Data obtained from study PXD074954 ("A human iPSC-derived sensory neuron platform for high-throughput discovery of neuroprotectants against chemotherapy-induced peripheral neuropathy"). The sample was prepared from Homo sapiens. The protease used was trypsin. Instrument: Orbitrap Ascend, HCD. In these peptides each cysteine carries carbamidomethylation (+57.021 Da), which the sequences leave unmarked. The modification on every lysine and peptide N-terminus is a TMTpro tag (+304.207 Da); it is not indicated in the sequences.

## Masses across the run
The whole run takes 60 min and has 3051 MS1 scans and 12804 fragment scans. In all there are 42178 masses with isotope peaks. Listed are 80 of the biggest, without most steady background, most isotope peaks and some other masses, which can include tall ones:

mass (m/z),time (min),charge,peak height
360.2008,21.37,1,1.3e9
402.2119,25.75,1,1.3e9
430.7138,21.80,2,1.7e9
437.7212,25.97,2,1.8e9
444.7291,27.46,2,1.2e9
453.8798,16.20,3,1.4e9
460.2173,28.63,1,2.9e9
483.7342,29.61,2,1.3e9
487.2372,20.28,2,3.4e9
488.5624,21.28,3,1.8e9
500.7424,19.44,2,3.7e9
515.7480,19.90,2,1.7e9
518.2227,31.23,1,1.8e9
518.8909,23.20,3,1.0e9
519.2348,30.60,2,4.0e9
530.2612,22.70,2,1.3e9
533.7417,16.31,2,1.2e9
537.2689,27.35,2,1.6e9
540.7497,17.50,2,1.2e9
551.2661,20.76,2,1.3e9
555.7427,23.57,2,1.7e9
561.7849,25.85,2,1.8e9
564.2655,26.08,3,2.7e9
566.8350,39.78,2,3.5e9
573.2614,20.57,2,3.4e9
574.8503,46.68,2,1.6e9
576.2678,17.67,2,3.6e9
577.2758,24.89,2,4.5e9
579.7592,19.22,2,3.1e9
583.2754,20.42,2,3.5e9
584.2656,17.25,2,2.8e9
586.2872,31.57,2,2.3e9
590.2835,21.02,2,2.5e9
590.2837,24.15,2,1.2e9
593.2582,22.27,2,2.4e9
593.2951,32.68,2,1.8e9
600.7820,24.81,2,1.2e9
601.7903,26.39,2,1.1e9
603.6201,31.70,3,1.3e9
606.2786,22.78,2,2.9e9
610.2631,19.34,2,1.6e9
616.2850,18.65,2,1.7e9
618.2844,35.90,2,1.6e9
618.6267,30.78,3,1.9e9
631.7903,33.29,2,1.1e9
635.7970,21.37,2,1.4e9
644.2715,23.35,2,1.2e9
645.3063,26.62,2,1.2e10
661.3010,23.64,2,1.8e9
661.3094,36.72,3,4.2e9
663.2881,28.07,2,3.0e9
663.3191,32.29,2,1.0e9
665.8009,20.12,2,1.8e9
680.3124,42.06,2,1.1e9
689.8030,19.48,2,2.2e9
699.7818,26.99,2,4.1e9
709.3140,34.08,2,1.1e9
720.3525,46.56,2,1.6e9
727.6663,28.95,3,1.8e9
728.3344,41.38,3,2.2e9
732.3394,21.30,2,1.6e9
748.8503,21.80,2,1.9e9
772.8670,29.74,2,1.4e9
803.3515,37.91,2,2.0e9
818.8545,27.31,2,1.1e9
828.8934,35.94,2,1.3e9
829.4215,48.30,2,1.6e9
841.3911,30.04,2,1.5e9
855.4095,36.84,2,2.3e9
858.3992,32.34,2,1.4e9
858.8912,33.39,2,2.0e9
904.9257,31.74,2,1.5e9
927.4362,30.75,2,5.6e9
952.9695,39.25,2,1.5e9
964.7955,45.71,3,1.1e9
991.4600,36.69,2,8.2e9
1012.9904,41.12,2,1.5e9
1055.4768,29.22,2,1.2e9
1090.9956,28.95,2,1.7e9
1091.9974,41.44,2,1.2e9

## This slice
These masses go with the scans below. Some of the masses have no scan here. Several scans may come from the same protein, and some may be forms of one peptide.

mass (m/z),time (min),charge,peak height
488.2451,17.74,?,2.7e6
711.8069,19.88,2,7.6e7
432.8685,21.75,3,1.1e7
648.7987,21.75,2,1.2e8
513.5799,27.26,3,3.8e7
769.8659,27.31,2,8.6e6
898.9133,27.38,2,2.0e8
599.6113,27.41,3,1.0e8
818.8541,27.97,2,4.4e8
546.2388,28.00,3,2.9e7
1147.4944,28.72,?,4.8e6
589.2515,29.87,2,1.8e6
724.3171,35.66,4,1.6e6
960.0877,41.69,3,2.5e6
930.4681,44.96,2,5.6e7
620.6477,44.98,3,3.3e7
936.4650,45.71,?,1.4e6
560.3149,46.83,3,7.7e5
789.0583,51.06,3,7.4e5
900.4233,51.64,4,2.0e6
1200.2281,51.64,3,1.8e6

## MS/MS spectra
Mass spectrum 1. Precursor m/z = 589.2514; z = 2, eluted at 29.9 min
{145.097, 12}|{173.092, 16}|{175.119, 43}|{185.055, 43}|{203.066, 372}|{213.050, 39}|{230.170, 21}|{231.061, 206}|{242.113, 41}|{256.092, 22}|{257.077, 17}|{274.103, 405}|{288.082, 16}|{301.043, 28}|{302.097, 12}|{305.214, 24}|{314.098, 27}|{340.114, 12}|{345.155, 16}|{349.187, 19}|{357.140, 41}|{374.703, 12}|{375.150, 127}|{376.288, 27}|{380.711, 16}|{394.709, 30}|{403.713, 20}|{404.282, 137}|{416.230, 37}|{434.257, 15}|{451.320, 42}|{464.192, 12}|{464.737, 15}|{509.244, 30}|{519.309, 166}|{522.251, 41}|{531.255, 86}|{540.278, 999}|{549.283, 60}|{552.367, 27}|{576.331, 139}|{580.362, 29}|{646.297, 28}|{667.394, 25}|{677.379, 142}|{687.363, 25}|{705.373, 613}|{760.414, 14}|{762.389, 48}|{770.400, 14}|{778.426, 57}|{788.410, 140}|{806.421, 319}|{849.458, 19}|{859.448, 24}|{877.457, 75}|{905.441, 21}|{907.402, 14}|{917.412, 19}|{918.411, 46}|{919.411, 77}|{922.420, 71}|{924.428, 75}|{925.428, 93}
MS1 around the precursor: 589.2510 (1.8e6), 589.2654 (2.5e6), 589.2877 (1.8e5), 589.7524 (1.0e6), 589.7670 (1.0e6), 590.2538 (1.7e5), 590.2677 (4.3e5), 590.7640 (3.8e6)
Plausible peptides:
1. VDGETAS[Phospho]D [99%]
From: Phosphatidate cytidylyltransferase 2 (CDS2, O95674)
Peak assignments: [(301.043, "y2"), (404.282, "b1"), (519.309, "b2"), (576.331, "b3"), (705.373, "b4"), (806.421, "b5"), (877.457, "b6"), (203.066, "y2-H3PO4"), (274.103, "y3-H3PO4"), (375.150, "y4-H3PO4"), (687.363, "b4-H2O"), (788.410, "b5-H2O"), (859.448, "b6-H2O"), (376.288, "a1"), (677.379, "a4"), (778.426, "a5"), (849.458, "a6"), (145.097, "TA-CO internal"), (173.092, "TA internal"), (302.097, "DGE internal"), (305.214, "tag ion")]

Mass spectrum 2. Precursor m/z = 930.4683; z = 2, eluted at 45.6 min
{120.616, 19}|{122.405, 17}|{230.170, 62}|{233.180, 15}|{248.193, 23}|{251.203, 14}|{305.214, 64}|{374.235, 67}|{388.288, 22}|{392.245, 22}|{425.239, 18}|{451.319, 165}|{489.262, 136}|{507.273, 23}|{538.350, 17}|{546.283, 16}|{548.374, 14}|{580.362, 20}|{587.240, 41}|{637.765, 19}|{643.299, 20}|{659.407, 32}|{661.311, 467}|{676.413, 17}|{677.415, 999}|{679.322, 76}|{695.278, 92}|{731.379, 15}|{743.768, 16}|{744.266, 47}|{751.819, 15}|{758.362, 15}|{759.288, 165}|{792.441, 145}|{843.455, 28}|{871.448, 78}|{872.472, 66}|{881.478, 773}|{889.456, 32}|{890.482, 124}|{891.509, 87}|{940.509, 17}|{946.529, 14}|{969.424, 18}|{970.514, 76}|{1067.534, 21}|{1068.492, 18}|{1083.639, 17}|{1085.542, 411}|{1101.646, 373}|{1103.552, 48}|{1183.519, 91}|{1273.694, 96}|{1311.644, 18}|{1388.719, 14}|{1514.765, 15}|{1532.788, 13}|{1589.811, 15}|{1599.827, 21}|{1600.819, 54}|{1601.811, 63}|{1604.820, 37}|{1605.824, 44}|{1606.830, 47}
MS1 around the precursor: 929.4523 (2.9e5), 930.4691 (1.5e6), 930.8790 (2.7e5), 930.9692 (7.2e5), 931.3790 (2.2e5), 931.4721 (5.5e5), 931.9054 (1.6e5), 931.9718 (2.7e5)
Plausible peptides:
1. S[Phospho]DGDPIVDPEK [99%]
From: SWI/SNF complex subunit SMARCC2 (SMARCC2, Q8TAQ2)
Peak assignments: [(451.319, "y1"), (580.362, "y2"), (677.415, "y3"), (792.441, "y4"), (891.509, "y5"), (1101.646, "y7"), (1273.694, "y9"), (1388.719, "y10"), (587.240, "b2"), (759.288, "b4"), (969.424, "b6"), (1068.492, "b7"), (1183.519, "b8"), (659.407, "y3-H2O"), (1083.639, "y7-H2O"), (489.262, "b2-H3PO4"), (546.283, "b3-H3PO4"), (661.311, "b4-H3PO4"), (758.362, "b5-H3PO4"), (871.448, "b6-H3PO4"), (970.514, "b7-H3PO4"), (1085.542, "b8-H3PO4"), (1311.644, "b10-H3PO4"), (881.478, "parent-H3PO4++"), (425.239, "DPIV internal"), (305.214, "tag ion")]

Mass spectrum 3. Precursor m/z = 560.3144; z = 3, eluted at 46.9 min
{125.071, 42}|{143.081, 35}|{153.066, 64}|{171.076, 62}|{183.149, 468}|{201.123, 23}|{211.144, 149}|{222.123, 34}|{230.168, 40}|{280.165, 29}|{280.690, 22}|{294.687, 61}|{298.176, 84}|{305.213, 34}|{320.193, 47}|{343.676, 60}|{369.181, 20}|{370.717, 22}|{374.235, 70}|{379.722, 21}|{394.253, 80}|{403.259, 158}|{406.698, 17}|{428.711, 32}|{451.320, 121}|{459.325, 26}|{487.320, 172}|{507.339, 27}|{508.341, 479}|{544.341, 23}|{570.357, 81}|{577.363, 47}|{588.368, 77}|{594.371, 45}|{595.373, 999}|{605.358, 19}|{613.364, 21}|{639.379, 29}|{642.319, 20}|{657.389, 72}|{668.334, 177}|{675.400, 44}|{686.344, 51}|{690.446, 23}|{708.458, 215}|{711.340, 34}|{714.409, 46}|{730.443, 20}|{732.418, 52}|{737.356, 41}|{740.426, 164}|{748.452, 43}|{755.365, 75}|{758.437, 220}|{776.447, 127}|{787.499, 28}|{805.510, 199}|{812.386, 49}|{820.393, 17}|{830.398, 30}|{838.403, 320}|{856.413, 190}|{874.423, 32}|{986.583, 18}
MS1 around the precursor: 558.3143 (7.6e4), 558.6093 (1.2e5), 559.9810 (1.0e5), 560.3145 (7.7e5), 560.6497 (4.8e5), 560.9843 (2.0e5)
Plausible peptides:
1. S[Phospho]ITSTPLSGK [99%]
From: Ankycorbin (RAI14, Q9P0K7)
Peak assignments: [(451.320, "y1"), (508.341, "y2"), (595.373, "y3"), (708.458, "y4"), (805.510, "y5"), (403.259, "y5++"), (686.344, "b3"), (874.423, "b5"), (577.363, "y3-H2O"), (690.446, "y4-H2O"), (787.499, "y5-H2O"), (394.253, "y5-H2O++"), (487.320, "b2-H3PO4"), (588.368, "b3-H3PO4"), (668.334, "b3-H2O"), (675.400, "b4-H3PO4"), (755.365, "b4-H2O"), (776.447, "b5-H3PO4"), (856.413, "b5-H2O"), (986.583, "b7-H3PO4"), (183.149, "PL-CO internal"), (201.123, "LS internal"), (211.144, "PL internal"), (280.165, "PLS-H2O internal"), (298.176, "PLS internal"), (305.213, "tag ion")]

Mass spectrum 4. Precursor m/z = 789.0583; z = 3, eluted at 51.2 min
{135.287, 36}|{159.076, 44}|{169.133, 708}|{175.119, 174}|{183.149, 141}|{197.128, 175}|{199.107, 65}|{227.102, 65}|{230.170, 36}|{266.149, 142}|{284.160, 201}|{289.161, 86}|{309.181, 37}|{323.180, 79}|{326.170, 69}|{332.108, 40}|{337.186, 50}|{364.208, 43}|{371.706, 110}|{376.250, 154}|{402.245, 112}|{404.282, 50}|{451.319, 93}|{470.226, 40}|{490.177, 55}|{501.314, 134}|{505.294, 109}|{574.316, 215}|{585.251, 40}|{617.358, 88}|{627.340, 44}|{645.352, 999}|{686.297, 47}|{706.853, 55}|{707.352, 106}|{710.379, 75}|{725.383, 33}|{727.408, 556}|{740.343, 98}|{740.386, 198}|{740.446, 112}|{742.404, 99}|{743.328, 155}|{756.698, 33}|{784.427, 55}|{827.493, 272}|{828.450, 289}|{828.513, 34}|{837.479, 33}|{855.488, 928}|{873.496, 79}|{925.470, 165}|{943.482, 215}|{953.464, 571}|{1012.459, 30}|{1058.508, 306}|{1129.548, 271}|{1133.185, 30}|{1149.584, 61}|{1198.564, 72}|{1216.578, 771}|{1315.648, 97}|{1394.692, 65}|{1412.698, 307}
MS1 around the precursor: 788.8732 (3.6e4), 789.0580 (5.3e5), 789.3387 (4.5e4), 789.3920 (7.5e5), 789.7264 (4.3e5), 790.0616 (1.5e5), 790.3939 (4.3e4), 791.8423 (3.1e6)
Plausible peptides:
1. AES[Phospho]APLPVSADDTPEVLNR [99%]
From: Phosphatidate cytidylyltransferase 2 (CDS2, O95674)
Peak assignments: [(175.119, "y1"), (289.161, "y2"), (402.245, "y3"), (501.314, "y4"), (727.408, "y6"), (364.208, "y6++"), (828.450, "y7"), (943.482, "y8"), (1058.508, "y9"), (1129.548, "y10"), (1216.578, "y11"), (1315.648, "y12"), (1412.698, "y13"), (706.853, "y13++"), (376.250, "b1"), (505.294, "b2"), (743.328, "b4"), (953.464, "b6"), (1149.584, "b8"), (710.379, "y6-NH3"), (925.470, "y8-H2O"), (1198.564, "y11-H2O"), (1394.692, "y13-H2O"), (574.316, "b3-H3PO4"), (645.352, "b4-H3PO4"), (742.404, "b5-H3PO4"), (855.488, "b6-H3PO4"), (159.076, "SA internal"), (169.133, "PV-CO internal"), (197.128, "PV internal"), (199.107, "TP internal"), (227.102, "PE internal"), (266.149, "PVS-H2O internal"), (284.160, "PVS internal"), (326.170, "PEV internal"), (332.108, "DDT internal"), (470.226, "PVSAD internal"), (585.251, "PVSADD internal")]

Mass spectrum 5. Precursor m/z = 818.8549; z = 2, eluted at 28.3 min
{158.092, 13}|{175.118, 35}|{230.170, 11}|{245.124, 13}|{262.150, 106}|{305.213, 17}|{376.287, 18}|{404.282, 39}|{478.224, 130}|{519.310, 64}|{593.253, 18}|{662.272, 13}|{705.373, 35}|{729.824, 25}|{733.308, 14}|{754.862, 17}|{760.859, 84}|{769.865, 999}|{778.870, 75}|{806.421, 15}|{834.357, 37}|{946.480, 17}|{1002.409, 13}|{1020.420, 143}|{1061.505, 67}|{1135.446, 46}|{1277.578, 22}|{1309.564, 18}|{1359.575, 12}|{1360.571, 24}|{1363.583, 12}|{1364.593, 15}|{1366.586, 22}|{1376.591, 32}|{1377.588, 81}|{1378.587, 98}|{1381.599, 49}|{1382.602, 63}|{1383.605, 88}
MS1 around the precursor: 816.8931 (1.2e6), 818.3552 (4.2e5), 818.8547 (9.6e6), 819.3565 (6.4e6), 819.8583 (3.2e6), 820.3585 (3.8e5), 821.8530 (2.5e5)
Compared with scan 1, the neutral mass is about 459.21 Da heavier. The peaks in common include that scan's b1, b2, b4 and b5.
Plausible peptides:
1. VDGETAS[Phospho]DSESR [99%]
From: Phosphatidate cytidylyltransferase 2 (CDS2, O95674)
Peak assignments: [(175.118, "y1"), (262.150, "y2"), (478.224, "y4"), (593.253, "y5"), (404.282, "b1"), (519.310, "b2"), (705.373, "b4"), (806.421, "b5"), (158.092, "y1-NH3"), (245.124, "y2-NH3"), (662.272, "y6-H3PO4"), (733.308, "y7-H3PO4"), (834.357, "y8-H3PO4"), (1020.420, "y10-H3PO4"), (1135.446, "y11-H3PO4"), (946.480, "b7-H3PO4"), (1061.505, "b8-H3PO4"), (1277.578, "b10-H3PO4"), (376.287, "a1"), (769.865, "parent-H3PO4++"), (305.213, "tag ion")]

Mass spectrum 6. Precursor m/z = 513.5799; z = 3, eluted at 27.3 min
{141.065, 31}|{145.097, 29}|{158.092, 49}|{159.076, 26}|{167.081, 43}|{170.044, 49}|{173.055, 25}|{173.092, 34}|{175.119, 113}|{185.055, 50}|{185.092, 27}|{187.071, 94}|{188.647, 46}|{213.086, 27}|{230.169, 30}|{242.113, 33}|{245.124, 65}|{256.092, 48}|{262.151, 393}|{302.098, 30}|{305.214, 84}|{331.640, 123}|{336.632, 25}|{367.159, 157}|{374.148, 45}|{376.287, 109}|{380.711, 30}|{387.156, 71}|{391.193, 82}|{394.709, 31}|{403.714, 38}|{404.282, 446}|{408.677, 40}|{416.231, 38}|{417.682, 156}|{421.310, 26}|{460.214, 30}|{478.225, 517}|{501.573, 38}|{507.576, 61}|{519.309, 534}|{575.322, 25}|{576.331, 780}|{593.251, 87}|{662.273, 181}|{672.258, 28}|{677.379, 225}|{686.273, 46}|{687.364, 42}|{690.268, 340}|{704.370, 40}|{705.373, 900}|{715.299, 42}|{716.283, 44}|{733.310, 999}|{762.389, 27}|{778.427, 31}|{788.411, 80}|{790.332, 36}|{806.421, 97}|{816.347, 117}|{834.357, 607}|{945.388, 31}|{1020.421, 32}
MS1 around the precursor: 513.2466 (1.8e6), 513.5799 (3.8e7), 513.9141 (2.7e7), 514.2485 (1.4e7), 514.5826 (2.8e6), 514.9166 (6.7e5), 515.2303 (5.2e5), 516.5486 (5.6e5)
Compared with scan 5, this peptide measures about 97.98 Da lighter. Recurring here: scan 5's b1, b2, b4, b5, y1, y2, y4 and y5.
Plausible peptides:
1. VDGETAS[Dehydrated]DSESR [90%]
From: Phosphatidate cytidylyltransferase 2 (CDS2, O95674)
Peak assignments: [(175.119, "y1"), (262.151, "y2"), (391.193, "y3"), (478.225, "y4"), (593.251, "y5"), (662.273, "y6"), (331.640, "y6++"), (733.310, "y7"), (367.159, "y7++"), (834.357, "y8"), (417.682, "y8++"), (1020.421, "y10"), (404.282, "b1"), (519.309, "b2"), (576.331, "b3"), (705.373, "b4"), (806.421, "b5"), (158.092, "y1-NH3"), (245.124, "y2-NH3"), (460.214, "y4-H2O"), (715.299, "y7-H2O"), (716.283, "y7-NH3"), (816.347, "y8-H2O"), (408.677, "y8-H2O++"), (945.388, "y9-H2O"), (687.364, "b4-H2O"), (788.411, "b5-H2O"), (376.287, "a1"), (677.379, "a4"), (778.427, "a5"), (507.576, "parent-H2O+++"), (141.065, "AS[Dehydrated] internal"), (145.097, "TA-CO internal"), (159.076, "GE-CO internal"), (173.055, "DG internal"), (173.092, "TA internal"), (185.055, "S[Dehydrated]D internal"), (187.071, "GE internal"), (242.113, "TAS[Dehydrated] internal"), (256.092, "AS[Dehydrated]D internal"), (302.098, "DGE internal"), (305.214, "tag ion")]

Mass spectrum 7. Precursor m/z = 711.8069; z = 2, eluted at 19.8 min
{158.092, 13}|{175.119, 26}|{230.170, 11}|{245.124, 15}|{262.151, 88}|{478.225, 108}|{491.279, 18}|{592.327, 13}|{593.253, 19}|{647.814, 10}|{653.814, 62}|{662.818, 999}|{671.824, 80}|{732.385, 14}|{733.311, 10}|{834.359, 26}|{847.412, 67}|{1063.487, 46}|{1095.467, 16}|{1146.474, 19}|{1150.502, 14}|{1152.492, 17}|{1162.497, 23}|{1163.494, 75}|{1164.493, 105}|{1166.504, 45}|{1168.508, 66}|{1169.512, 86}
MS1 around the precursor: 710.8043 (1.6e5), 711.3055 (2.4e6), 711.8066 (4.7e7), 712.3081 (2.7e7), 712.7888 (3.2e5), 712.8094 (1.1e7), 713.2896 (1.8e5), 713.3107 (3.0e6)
Against scan 5, this peptide measures about 214.10 Da lighter. Recurring here: that scan's y1, y2, y4 and y5. Moved by the same mass: that scan's b4 to 491.279 (b2 here), b5 to 592.327 (b3 here).
Plausible peptides:
1. GETAS[Phospho]DSESR [99%]
From: Phosphatidate cytidylyltransferase 2 (CDS2, O95674)
Peak assignments: [(175.119, "y1"), (262.151, "y2"), (478.225, "y4"), (593.253, "y5"), (491.279, "b2"), (592.327, "b3"), (158.092, "y1-NH3"), (245.124, "y2-NH3"), (733.311, "y7-H3PO4"), (834.359, "y8-H3PO4"), (732.385, "b5-H3PO4"), (847.412, "b6-H3PO4"), (1063.487, "b8-H3PO4"), (662.818, "parent-H3PO4++")]

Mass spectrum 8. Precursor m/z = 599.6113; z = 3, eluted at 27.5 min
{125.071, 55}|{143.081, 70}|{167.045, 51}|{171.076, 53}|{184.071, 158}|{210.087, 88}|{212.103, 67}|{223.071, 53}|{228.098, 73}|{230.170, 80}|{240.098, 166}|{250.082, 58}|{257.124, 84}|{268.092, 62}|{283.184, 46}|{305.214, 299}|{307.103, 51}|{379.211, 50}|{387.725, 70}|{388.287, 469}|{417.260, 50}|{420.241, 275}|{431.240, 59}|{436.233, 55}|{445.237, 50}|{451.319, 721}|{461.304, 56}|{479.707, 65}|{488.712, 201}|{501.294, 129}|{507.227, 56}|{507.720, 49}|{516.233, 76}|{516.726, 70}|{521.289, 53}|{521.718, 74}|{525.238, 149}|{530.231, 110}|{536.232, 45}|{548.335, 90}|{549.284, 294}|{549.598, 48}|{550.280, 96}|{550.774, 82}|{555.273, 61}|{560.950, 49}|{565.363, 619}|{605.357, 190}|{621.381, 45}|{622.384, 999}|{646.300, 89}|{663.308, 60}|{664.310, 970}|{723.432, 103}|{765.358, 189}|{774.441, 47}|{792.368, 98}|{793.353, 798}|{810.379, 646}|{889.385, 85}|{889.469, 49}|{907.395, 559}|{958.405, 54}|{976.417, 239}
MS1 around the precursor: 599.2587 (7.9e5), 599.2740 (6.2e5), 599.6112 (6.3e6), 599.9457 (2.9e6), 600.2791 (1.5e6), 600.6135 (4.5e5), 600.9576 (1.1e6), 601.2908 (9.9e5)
Plausible peptides:
1. DEDENS[Phospho]TGNK [99%]
From: SWI/SNF complex subunit SMARCC2 (SMARCC2, Q8TAQ2)
Peak assignments: [(451.319, "y1"), (565.363, "y2"), (283.184, "y2++"), (622.384, "y3"), (723.432, "y4"), (420.241, "b1"), (549.284, "b2"), (664.310, "b3"), (793.353, "b4"), (907.395, "b5"), (548.335, "y2-NH3"), (605.357, "y3-NH3"), (646.300, "b3-H2O"), (889.385, "b5-H2O"), (976.417, "b6-H3PO4"), (521.289, "a2"), (765.358, "a4"), (305.214, "tag ion")]

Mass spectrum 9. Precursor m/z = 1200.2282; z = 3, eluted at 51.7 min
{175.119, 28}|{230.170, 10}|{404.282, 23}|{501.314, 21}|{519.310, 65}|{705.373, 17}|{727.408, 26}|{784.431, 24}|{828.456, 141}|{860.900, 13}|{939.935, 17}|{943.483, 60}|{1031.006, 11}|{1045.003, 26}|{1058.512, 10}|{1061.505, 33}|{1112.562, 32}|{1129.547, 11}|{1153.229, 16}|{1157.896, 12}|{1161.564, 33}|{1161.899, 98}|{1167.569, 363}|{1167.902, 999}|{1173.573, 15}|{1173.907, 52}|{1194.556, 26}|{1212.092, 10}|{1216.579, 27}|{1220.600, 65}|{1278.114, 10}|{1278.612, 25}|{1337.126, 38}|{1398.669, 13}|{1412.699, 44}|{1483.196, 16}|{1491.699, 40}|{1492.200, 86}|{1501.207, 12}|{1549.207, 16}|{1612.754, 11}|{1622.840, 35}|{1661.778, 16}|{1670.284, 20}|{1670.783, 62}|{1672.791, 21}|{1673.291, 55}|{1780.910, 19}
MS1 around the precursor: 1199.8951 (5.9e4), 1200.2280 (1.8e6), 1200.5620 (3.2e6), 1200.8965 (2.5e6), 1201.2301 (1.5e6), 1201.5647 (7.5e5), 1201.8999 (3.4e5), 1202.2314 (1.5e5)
Relative to scan 4, the neutral mass is about 1233.51 Da heavier. Recurring here: that scan's y4, y6, y7, y8, y9, y10, y11 and y13.
Plausible peptides:
1. VDGETAS[Phospho]DSESRAESAPLPVSADDTPEVLNR [60%]
2. VDGET[Phospho]ASDSESRAESAPLPVSADDTPEVLNR [35%]
The peaks do not settle the modification site.
From: Phosphatidate cytidylyltransferase 2 (CDS2, O95674)
Peak assignments for the first candidate: [(175.119, "y1"), (501.314, "y4"), (727.408, "y6"), (828.456, "y7"), (943.483, "y8"), (1058.512, "y9"), (1129.547, "y10"), (1216.579, "y11"), (1412.699, "y13"), (1622.840, "y15"), (1780.910, "y17"), (1112.562, "y21++"), (1220.600, "y23++"), (1278.114, "y24++"), (404.282, "b1"), (519.310, "b2"), (705.373, "b4"), (1212.092, "y23-NH3++"), (1398.669, "y27-H3PO4++"), (1491.699, "y29-H3PO4++"), (1549.207, "y30-H3PO4++"), (1061.505, "b8-H3PO4"), (860.900, "b14-H3PO4++"), (939.935, "b16-H3PO4++"), (1045.003, "b18-H3PO4++"), (1337.126, "b24-H3PO4++"), (1167.569, "parent-H3PO4+++"), (1194.556, "parent-NH3+++"), (1167.902, "parent-H3PO4+++ isotope"), (1278.612, "y24++ isotope"), (1492.200, "y29-H3PO4++ isotope")]

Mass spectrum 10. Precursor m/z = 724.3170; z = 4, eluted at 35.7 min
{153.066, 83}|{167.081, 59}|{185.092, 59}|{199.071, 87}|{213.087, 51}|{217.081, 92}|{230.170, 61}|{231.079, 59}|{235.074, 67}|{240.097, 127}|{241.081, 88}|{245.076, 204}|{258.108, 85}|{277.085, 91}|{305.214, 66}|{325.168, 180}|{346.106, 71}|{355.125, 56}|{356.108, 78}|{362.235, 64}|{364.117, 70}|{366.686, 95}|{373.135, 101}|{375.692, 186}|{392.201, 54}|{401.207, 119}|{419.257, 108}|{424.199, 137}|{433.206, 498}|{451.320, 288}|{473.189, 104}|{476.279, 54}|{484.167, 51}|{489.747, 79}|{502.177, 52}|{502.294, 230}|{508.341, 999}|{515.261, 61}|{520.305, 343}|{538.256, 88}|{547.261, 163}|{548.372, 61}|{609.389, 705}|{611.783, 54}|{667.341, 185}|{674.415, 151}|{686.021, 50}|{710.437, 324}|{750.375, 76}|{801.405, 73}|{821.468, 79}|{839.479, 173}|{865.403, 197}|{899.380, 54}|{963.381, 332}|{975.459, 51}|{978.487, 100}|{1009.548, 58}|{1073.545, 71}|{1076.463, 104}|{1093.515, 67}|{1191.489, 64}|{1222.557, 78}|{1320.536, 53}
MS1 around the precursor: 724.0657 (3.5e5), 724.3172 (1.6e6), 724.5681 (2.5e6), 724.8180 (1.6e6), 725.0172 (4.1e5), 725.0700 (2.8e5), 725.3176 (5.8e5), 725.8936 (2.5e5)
Plausible peptides:
1. GGTM[Oxidation]T[Phospho]DLDEQEDESM[Oxidation]ETTGK [90%]
2. GGT[Phospho]M[Oxidation]TDLDEQEDESM[Oxidation]ETTGK [5%]
The peaks do not settle the modification site.
From: SWI/SNF complex subunit SMARCC2 (SMARCC2, Q8TAQ2)
Peak assignments for the first candidate: [(451.320, "y1"), (508.341, "y2"), (609.389, "y3"), (710.437, "y4"), (839.479, "y5"), (1073.545, "y7"), (362.235, "b1"), (419.257, "b2"), (520.305, "b3"), (667.341, "b4"), (963.381, "b6"), (1076.463, "b7"), (1191.489, "b8"), (1320.536, "b9"), (821.468, "y5-H2O"), (1009.548, "y7-CH4SO"), (502.294, "b3-H2O"), (750.375, "b5-H3PO4"), (865.403, "b6-H3PO4"), (899.380, "b6-CH4SO"), (978.487, "b7-H3PO4"), (1093.515, "b8-H3PO4"), (1222.557, "b9-H3PO4"), (199.071, "ES-H2O internal"), (217.081, "ES internal"), (235.074, "SM[Oxidation] internal"), (240.097, "EQ-H2O internal"), (245.076, "DE internal"), (258.108, "EQ internal"), (277.085, "M[Oxidation]E internal"), (346.106, "ESM[Oxidation]-H2O internal"), (355.125, "DEQ-H2O internal"), (364.117, "ESM[Oxidation] internal"), (373.135, "DEQ internal"), (473.189, "DLDE internal"), (502.177, "DEQE internal"), (305.214, "tag ion")]

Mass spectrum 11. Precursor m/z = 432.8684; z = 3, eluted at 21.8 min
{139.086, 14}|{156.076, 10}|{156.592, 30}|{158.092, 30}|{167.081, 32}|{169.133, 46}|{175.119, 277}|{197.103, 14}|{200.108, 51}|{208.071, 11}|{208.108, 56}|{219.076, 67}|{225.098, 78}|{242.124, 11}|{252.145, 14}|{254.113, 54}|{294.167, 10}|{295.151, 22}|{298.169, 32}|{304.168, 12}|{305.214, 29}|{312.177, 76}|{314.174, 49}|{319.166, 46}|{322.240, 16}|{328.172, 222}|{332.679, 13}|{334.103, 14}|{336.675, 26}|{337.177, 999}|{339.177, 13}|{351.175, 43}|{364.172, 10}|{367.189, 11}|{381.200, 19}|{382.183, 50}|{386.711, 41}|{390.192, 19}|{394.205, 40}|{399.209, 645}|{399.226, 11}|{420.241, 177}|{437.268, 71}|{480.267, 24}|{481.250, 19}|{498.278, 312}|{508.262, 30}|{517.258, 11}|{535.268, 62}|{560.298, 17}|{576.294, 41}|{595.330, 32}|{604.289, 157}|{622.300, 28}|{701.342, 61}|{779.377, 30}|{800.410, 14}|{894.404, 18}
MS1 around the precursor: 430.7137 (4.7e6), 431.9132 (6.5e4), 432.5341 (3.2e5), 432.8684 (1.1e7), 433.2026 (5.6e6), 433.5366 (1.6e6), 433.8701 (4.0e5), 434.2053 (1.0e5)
Plausible peptides:
1. DDS[Phospho]PVSHR [99%]
From: Cyclin-dependent kinase 13 (CDK13, Q14004)
Peak assignments: [(175.119, "y1"), (312.177, "y2"), (156.592, "y2++"), (399.209, "y3"), (200.108, "y3++"), (498.278, "y4"), (595.330, "y5"), (298.169, "y5++"), (420.241, "b1"), (535.268, "b2"), (158.092, "y1-NH3"), (294.167, "y2-H2O"), (295.151, "y2-NH3"), (381.200, "y3-H2O"), (382.183, "y3-NH3"), (480.267, "y4-H2O"), (481.250, "y4-NH3"), (332.679, "y6-H3PO4++"), (779.377, "y7-H3PO4"), (390.192, "y7-H3PO4++"), (517.258, "b2-H2O"), (604.289, "b3-H3PO4"), (701.342, "b4-H3PO4"), (800.410, "b5-H3PO4"), (197.103, "SH-CO internal"), (225.098, "SH internal"), (305.214, "tag ion")]

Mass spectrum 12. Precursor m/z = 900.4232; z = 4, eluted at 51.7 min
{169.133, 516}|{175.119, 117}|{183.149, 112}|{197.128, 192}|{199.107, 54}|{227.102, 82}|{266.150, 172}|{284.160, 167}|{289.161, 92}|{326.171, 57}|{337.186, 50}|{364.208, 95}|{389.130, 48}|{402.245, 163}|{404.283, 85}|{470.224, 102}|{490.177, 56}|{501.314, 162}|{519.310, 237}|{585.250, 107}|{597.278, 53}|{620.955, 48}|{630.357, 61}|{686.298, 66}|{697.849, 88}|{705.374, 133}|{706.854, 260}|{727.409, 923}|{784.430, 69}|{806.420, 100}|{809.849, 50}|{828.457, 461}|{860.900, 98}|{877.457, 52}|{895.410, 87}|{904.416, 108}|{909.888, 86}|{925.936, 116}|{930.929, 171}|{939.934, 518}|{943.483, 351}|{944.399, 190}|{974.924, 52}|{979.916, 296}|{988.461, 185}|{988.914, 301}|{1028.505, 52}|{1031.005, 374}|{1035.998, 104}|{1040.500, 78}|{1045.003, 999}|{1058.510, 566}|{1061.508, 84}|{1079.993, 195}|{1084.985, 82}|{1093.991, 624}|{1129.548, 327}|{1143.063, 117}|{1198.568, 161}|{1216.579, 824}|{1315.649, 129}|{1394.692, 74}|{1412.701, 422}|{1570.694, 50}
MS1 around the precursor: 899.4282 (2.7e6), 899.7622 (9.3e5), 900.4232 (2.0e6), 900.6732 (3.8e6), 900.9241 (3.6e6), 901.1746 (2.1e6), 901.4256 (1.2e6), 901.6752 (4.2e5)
Relative to scan 4, the neutral mass is about 1233.51 Da heavier. Shared peaks include that scan's y7, y8, y9, y10, y11, y12, y13 and y13++.
Plausible peptides:
1. VDGETAS[Phospho]DSESRAESAPLPVSADDTPEVLNR [60%]
2. VDGETASDS[Phospho]ESRAESAPLPVSADDTPEVLNR [25%]
3. VDGETASDSES[Phospho]RAESAPLPVSADDTPEVLNR [10%]
The peaks do not settle the modification site.
From: Phosphatidate cytidylyltransferase 2 (CDS2, O95674)
Peak assignments for the first candidate: [(175.119, "y1"), (289.161, "y2"), (402.245, "y3"), (501.314, "y4"), (630.357, "y5"), (727.409, "y6"), (364.208, "y6++"), (828.457, "y7"), (943.483, "y8"), (1058.510, "y9"), (1129.548, "y10"), (1216.579, "y11"), (1315.649, "y12"), (1412.701, "y13"), (706.854, "y13++"), (404.283, "b1"), (519.310, "b2"), (705.374, "b4"), (806.420, "b5"), (877.457, "b6"), (809.849, "b12++"), (909.888, "b14++"), (988.914, "b16++"), (1093.991, "b18++"), (1040.500, "y9-H2O"), (1198.568, "y11-H2O"), (1394.692, "y13-H2O"), (697.849, "y13-H2O++"), (1061.508, "b8-H3PO4"), (860.900, "b14-H3PO4++"), (904.416, "b15-H3PO4++"), (944.399, "b15-H2O++"), (939.934, "b16-H3PO4++"), (979.916, "b16-H2O++"), (988.461, "b17-H3PO4++"), (1045.003, "b18-H3PO4++"), (1084.985, "b18-H2O++"), (1143.063, "b20-H3PO4++"), (169.133, "PV-CO internal"), (197.128, "PV internal"), (199.107, "TP internal"), (227.102, "PE internal"), (266.150, "PVS-H2O internal"), (284.160, "PVS internal"), (326.171, "PEV internal"), (389.130, "SADD internal"), (470.224, "PVSAD internal"), (585.250, "PVSADD internal")]

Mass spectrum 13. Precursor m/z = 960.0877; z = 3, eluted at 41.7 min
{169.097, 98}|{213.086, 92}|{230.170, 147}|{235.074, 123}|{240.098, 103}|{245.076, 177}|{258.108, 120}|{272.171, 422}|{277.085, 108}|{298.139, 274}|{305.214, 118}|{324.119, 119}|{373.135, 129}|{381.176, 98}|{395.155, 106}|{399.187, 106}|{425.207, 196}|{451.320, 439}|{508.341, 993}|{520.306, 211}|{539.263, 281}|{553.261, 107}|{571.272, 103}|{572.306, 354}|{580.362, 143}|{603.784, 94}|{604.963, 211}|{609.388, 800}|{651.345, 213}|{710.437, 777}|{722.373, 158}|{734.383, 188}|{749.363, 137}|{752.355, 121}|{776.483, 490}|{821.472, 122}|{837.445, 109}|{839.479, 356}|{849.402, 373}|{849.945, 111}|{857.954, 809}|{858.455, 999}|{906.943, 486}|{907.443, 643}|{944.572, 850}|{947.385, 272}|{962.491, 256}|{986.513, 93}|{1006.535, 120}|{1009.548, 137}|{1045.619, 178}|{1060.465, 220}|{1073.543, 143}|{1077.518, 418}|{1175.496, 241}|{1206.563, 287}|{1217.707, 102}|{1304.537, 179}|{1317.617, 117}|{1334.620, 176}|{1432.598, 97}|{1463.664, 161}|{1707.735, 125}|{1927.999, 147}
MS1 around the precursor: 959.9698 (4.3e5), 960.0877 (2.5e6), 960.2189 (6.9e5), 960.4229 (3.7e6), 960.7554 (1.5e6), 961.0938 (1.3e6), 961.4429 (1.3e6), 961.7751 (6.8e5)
Relative to scan 10, this peptide measures about 16.00 Da lighter. Recurring here: that scan's b3, y1, y2, y3, y4, y5 and y7. Moved by the same mass: scan 10's b4 to 651.345, b6 to 947.385, b7 to 1060.465, b8 to 1175.496, b9 to 1304.537.
Plausible peptides:
1. GGTMT[Phospho]DLDEQEDESM[Oxidation]ETTGK [99%]
From: SWI/SNF complex subunit SMARCC2 (SMARCC2, Q8TAQ2)
Peak assignments: [(451.320, "y1"), (508.341, "y2"), (609.388, "y3"), (710.437, "y4"), (839.479, "y5"), (986.513, "y6"), (1073.543, "y7"), (1317.617, "y9"), (520.306, "b3"), (651.345, "b4"), (947.385, "b6"), (1060.465, "b7"), (1175.496, "b8"), (1304.537, "b9"), (1432.598, "b10"), (821.472, "y5-H2O"), (1009.548, "y7-CH4SO"), (734.383, "b5-H3PO4"), (849.402, "b6-H3PO4"), (962.491, "b7-H3PO4"), (1077.518, "b8-H3PO4"), (1206.563, "b9-H3PO4"), (1334.620, "b10-H3PO4"), (1463.664, "b11-H3PO4"), (1707.735, "b13-H3PO4"), (235.074, "SM[Oxidation] internal"), (240.098, "EQ-H2O internal"), (245.076, "DE internal"), (258.108, "EQ internal"), (277.085, "M[Oxidation]E internal"), (373.135, "DEQ internal"), (305.214, "tag ion")]

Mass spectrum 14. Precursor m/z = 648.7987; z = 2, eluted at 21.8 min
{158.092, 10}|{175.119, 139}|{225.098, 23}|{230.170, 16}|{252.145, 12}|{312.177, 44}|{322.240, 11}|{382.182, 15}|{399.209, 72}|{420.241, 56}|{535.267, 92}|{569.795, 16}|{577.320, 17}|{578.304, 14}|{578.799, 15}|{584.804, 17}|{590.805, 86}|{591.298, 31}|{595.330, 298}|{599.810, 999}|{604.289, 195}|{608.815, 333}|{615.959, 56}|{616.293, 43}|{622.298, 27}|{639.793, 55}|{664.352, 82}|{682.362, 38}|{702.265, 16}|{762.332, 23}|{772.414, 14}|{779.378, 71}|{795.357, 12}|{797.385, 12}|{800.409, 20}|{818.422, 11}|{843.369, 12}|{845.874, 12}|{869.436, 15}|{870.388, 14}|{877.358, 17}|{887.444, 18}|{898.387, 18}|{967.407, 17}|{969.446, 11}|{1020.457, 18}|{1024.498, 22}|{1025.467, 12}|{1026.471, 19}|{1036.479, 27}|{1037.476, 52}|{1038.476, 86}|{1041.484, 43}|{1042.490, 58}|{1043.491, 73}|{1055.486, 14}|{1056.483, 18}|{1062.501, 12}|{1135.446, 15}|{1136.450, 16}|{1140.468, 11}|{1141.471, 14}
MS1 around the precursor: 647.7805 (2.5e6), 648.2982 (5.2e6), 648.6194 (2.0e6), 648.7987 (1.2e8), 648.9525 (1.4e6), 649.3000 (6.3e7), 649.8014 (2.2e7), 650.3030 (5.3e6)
Same neutral mass as scan 11, in a different charge state and at about the same time. Recurring here: scan 11's b1, b2, y1, y2, y3 and y5.
Plausible peptides:
1. DDS[Phospho]PVSHR [99%]
From: Cyclin-dependent kinase 13 (CDK13, Q14004)
Peak assignments: [(175.119, "y1"), (312.177, "y2"), (399.209, "y3"), (595.330, "y5"), (762.332, "y6"), (877.358, "y7"), (420.241, "b1"), (535.267, "b2"), (702.265, "b3"), (898.387, "b5"), (158.092, "y1-NH3"), (382.182, "y3-NH3"), (577.320, "y5-H2O"), (578.304, "y5-NH3"), (664.352, "y6-H3PO4"), (779.378, "y7-H3PO4"), (604.289, "b3-H3PO4"), (800.409, "b5-H3PO4"), (887.444, "b6-H3PO4"), (967.407, "b6-H2O"), (1024.498, "b7-H3PO4"), (870.388, "a5"), (599.810, "parent-H3PO4++"), (639.793, "parent-H2O++"), (225.098, "SH internal")]

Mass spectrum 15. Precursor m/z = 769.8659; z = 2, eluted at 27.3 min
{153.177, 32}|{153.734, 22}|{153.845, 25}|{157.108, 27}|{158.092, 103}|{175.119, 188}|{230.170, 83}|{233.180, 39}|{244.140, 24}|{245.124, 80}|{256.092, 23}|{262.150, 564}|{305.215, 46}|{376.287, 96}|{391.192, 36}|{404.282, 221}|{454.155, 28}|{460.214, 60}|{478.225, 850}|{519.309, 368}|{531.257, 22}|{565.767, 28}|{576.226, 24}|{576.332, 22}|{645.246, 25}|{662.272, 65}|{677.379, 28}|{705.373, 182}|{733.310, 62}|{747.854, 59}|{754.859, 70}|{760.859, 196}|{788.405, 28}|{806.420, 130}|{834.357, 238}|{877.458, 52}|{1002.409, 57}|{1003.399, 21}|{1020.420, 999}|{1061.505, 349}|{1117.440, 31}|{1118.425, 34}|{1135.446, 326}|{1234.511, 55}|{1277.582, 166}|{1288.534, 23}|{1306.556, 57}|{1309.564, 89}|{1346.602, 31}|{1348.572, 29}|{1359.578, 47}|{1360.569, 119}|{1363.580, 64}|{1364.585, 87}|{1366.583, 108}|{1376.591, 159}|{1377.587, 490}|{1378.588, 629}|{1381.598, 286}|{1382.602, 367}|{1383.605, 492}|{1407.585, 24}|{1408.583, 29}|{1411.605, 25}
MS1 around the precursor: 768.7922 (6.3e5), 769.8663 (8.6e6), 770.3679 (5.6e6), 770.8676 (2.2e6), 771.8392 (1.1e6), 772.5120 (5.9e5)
Same neutral mass as scan 6, in a different charge state and at about the same time. Recurring here: scan 6's y1, y2, y3, y4, y6, y7, y8 and y10.
Plausible peptides:
1. VDGETAS[Dehydrated]DSESR [90%]
From: Phosphatidate cytidylyltransferase 2 (CDS2, O95674)
Peak assignments: [(175.119, "y1"), (262.150, "y2"), (391.192, "y3"), (478.225, "y4"), (662.272, "y6"), (733.310, "y7"), (834.357, "y8"), (1020.420, "y10"), (1135.446, "y11"), (404.282, "b1"), (519.309, "b2"), (576.332, "b3"), (705.373, "b4"), (806.420, "b5"), (877.458, "b6"), (1061.505, "b8"), (1277.582, "b10"), (157.108, "y1-H2O"), (158.092, "y1-NH3"), (244.140, "y2-H2O"), (245.124, "y2-NH3"), (460.214, "y4-H2O"), (576.226, "y5-NH3"), (645.246, "y6-NH3"), (1002.409, "y10-H2O"), (1003.399, "y10-NH3"), (1117.440, "y11-H2O"), (1118.425, "y11-NH3"), (788.405, "b5-H2O"), (1346.602, "b11-H2O"), (376.287, "a1"), (677.379, "a4"), (760.859, "parent-H2O++"), (256.092, "AS[Dehydrated]D internal"), (305.215, "tag ion")]

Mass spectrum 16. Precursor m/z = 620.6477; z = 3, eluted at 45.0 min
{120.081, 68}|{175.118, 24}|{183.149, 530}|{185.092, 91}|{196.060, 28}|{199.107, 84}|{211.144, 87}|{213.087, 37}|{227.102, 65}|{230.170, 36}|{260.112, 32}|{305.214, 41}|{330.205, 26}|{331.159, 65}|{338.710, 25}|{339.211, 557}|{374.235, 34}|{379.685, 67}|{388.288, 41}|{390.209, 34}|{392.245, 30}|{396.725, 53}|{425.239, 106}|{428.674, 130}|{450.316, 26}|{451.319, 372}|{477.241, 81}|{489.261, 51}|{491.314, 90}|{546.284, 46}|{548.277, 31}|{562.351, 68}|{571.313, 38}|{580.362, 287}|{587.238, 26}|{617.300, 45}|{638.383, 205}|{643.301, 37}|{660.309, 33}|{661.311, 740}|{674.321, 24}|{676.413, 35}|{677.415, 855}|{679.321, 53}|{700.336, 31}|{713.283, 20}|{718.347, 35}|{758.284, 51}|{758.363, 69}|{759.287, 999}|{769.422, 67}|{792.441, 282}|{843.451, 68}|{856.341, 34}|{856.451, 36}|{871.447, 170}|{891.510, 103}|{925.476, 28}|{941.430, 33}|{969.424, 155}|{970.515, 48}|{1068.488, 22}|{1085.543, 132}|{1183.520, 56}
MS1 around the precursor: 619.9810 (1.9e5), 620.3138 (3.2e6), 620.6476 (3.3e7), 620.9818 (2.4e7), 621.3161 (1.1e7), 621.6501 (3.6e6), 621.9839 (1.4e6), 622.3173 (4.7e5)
Same neutral mass as scan 2, at another charge. Recurring here: that scan's b6, b7, b8, y1, y2, y3, y4 and y5.
Plausible peptides:
1. S[Phospho]DGDPIVDPEK [99%]
From: SWI/SNF complex subunit SMARCC2 (SMARCC2, Q8TAQ2)
Peak assignments: [(451.319, "y1"), (580.362, "y2"), (677.415, "y3"), (339.211, "y3++"), (792.441, "y4"), (396.725, "y4++"), (891.510, "y5"), (425.239, "y9+++"), (587.238, "b2"), (759.287, "b4"), (856.341, "b5"), (969.424, "b6"), (1068.488, "b7"), (1183.520, "b8"), (562.351, "y2-H2O"), (330.205, "y3-H2O++"), (489.261, "b2-H3PO4"), (546.284, "b3-H3PO4"), (661.311, "b4-H3PO4"), (758.363, "b5-H3PO4"), (871.447, "b6-H3PO4"), (970.515, "b7-H3PO4"), (1085.543, "b8-H3PO4"), (941.430, "a6"), (183.149, "PI-CO internal"), (185.092, "DP-CO internal"), (199.107, "PE-CO internal"), (211.144, "PI internal"), (213.087, "DP internal"), (227.102, "PE internal"), (305.214, "tag ion")]

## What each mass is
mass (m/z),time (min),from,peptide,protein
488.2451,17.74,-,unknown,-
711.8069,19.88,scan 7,GETAS[Phospho]DSESR,CDS2
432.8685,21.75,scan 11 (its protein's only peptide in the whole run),DDS[Phospho]PVSHR,CDK13 (rests on one peptide)
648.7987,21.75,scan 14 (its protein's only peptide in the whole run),DDS[Phospho]PVSHR,CDK13 (rests on one peptide)
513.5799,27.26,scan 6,VDGETAS[Dehydrated]DSESR,CDS2
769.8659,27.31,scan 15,VDGETAS[Dehydrated]DSESR,CDS2
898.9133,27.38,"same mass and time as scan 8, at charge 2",DEDENS[Phospho]TGNK,SMARCC2
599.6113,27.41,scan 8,DEDENS[Phospho]TGNK,SMARCC2
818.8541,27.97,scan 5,VDGETAS[Phospho]DSESR,CDS2
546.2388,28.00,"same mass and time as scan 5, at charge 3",VDGETAS[Phospho]DSESR,CDS2
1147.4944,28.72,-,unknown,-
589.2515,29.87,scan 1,VDGETAS[Phospho]D,CDS2
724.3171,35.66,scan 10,GGTM[Oxidation]T[Phospho]DLDEQEDESM[Oxidation]ETTGK (site uncertain),SMARCC2
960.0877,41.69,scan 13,GGTMT[Phospho]DLDEQEDESM[Oxidation]ETTGK,SMARCC2
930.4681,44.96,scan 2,S[Phospho]DGDPIVDPEK,SMARCC2
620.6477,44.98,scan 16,S[Phospho]DGDPIVDPEK,SMARCC2
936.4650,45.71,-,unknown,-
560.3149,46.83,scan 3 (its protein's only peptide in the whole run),S[Phospho]ITSTPLSGK,RAI14 (rests on one peptide)
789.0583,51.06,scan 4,AES[Phospho]APLPVSADDTPEVLNR,CDS2
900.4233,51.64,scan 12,VDGETAS[Phospho]DSESRAESAPLPVSADDTPEVLNR (site uncertain),CDS2
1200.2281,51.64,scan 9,VDGETAS[Phospho]DSESRAESAPLPVSADDTPEVLNR (site uncertain),CDS2

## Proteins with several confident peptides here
- Scans 1, 4, 5, 6, 7, 9, 12 and 15: 5 peptides of Phosphatidate cytidylyltransferase 2 (CDS2, O95674). These scans cover residues 27-57 of its 445 residues.
- Scans 2, 8, 10, 13 and 16: 3 peptides of SWI/SNF complex subunit SMARCC2 (SMARCC2, Q8TAQ2). These scans cover residues 374-403 and 813-823 of its 1214 residues.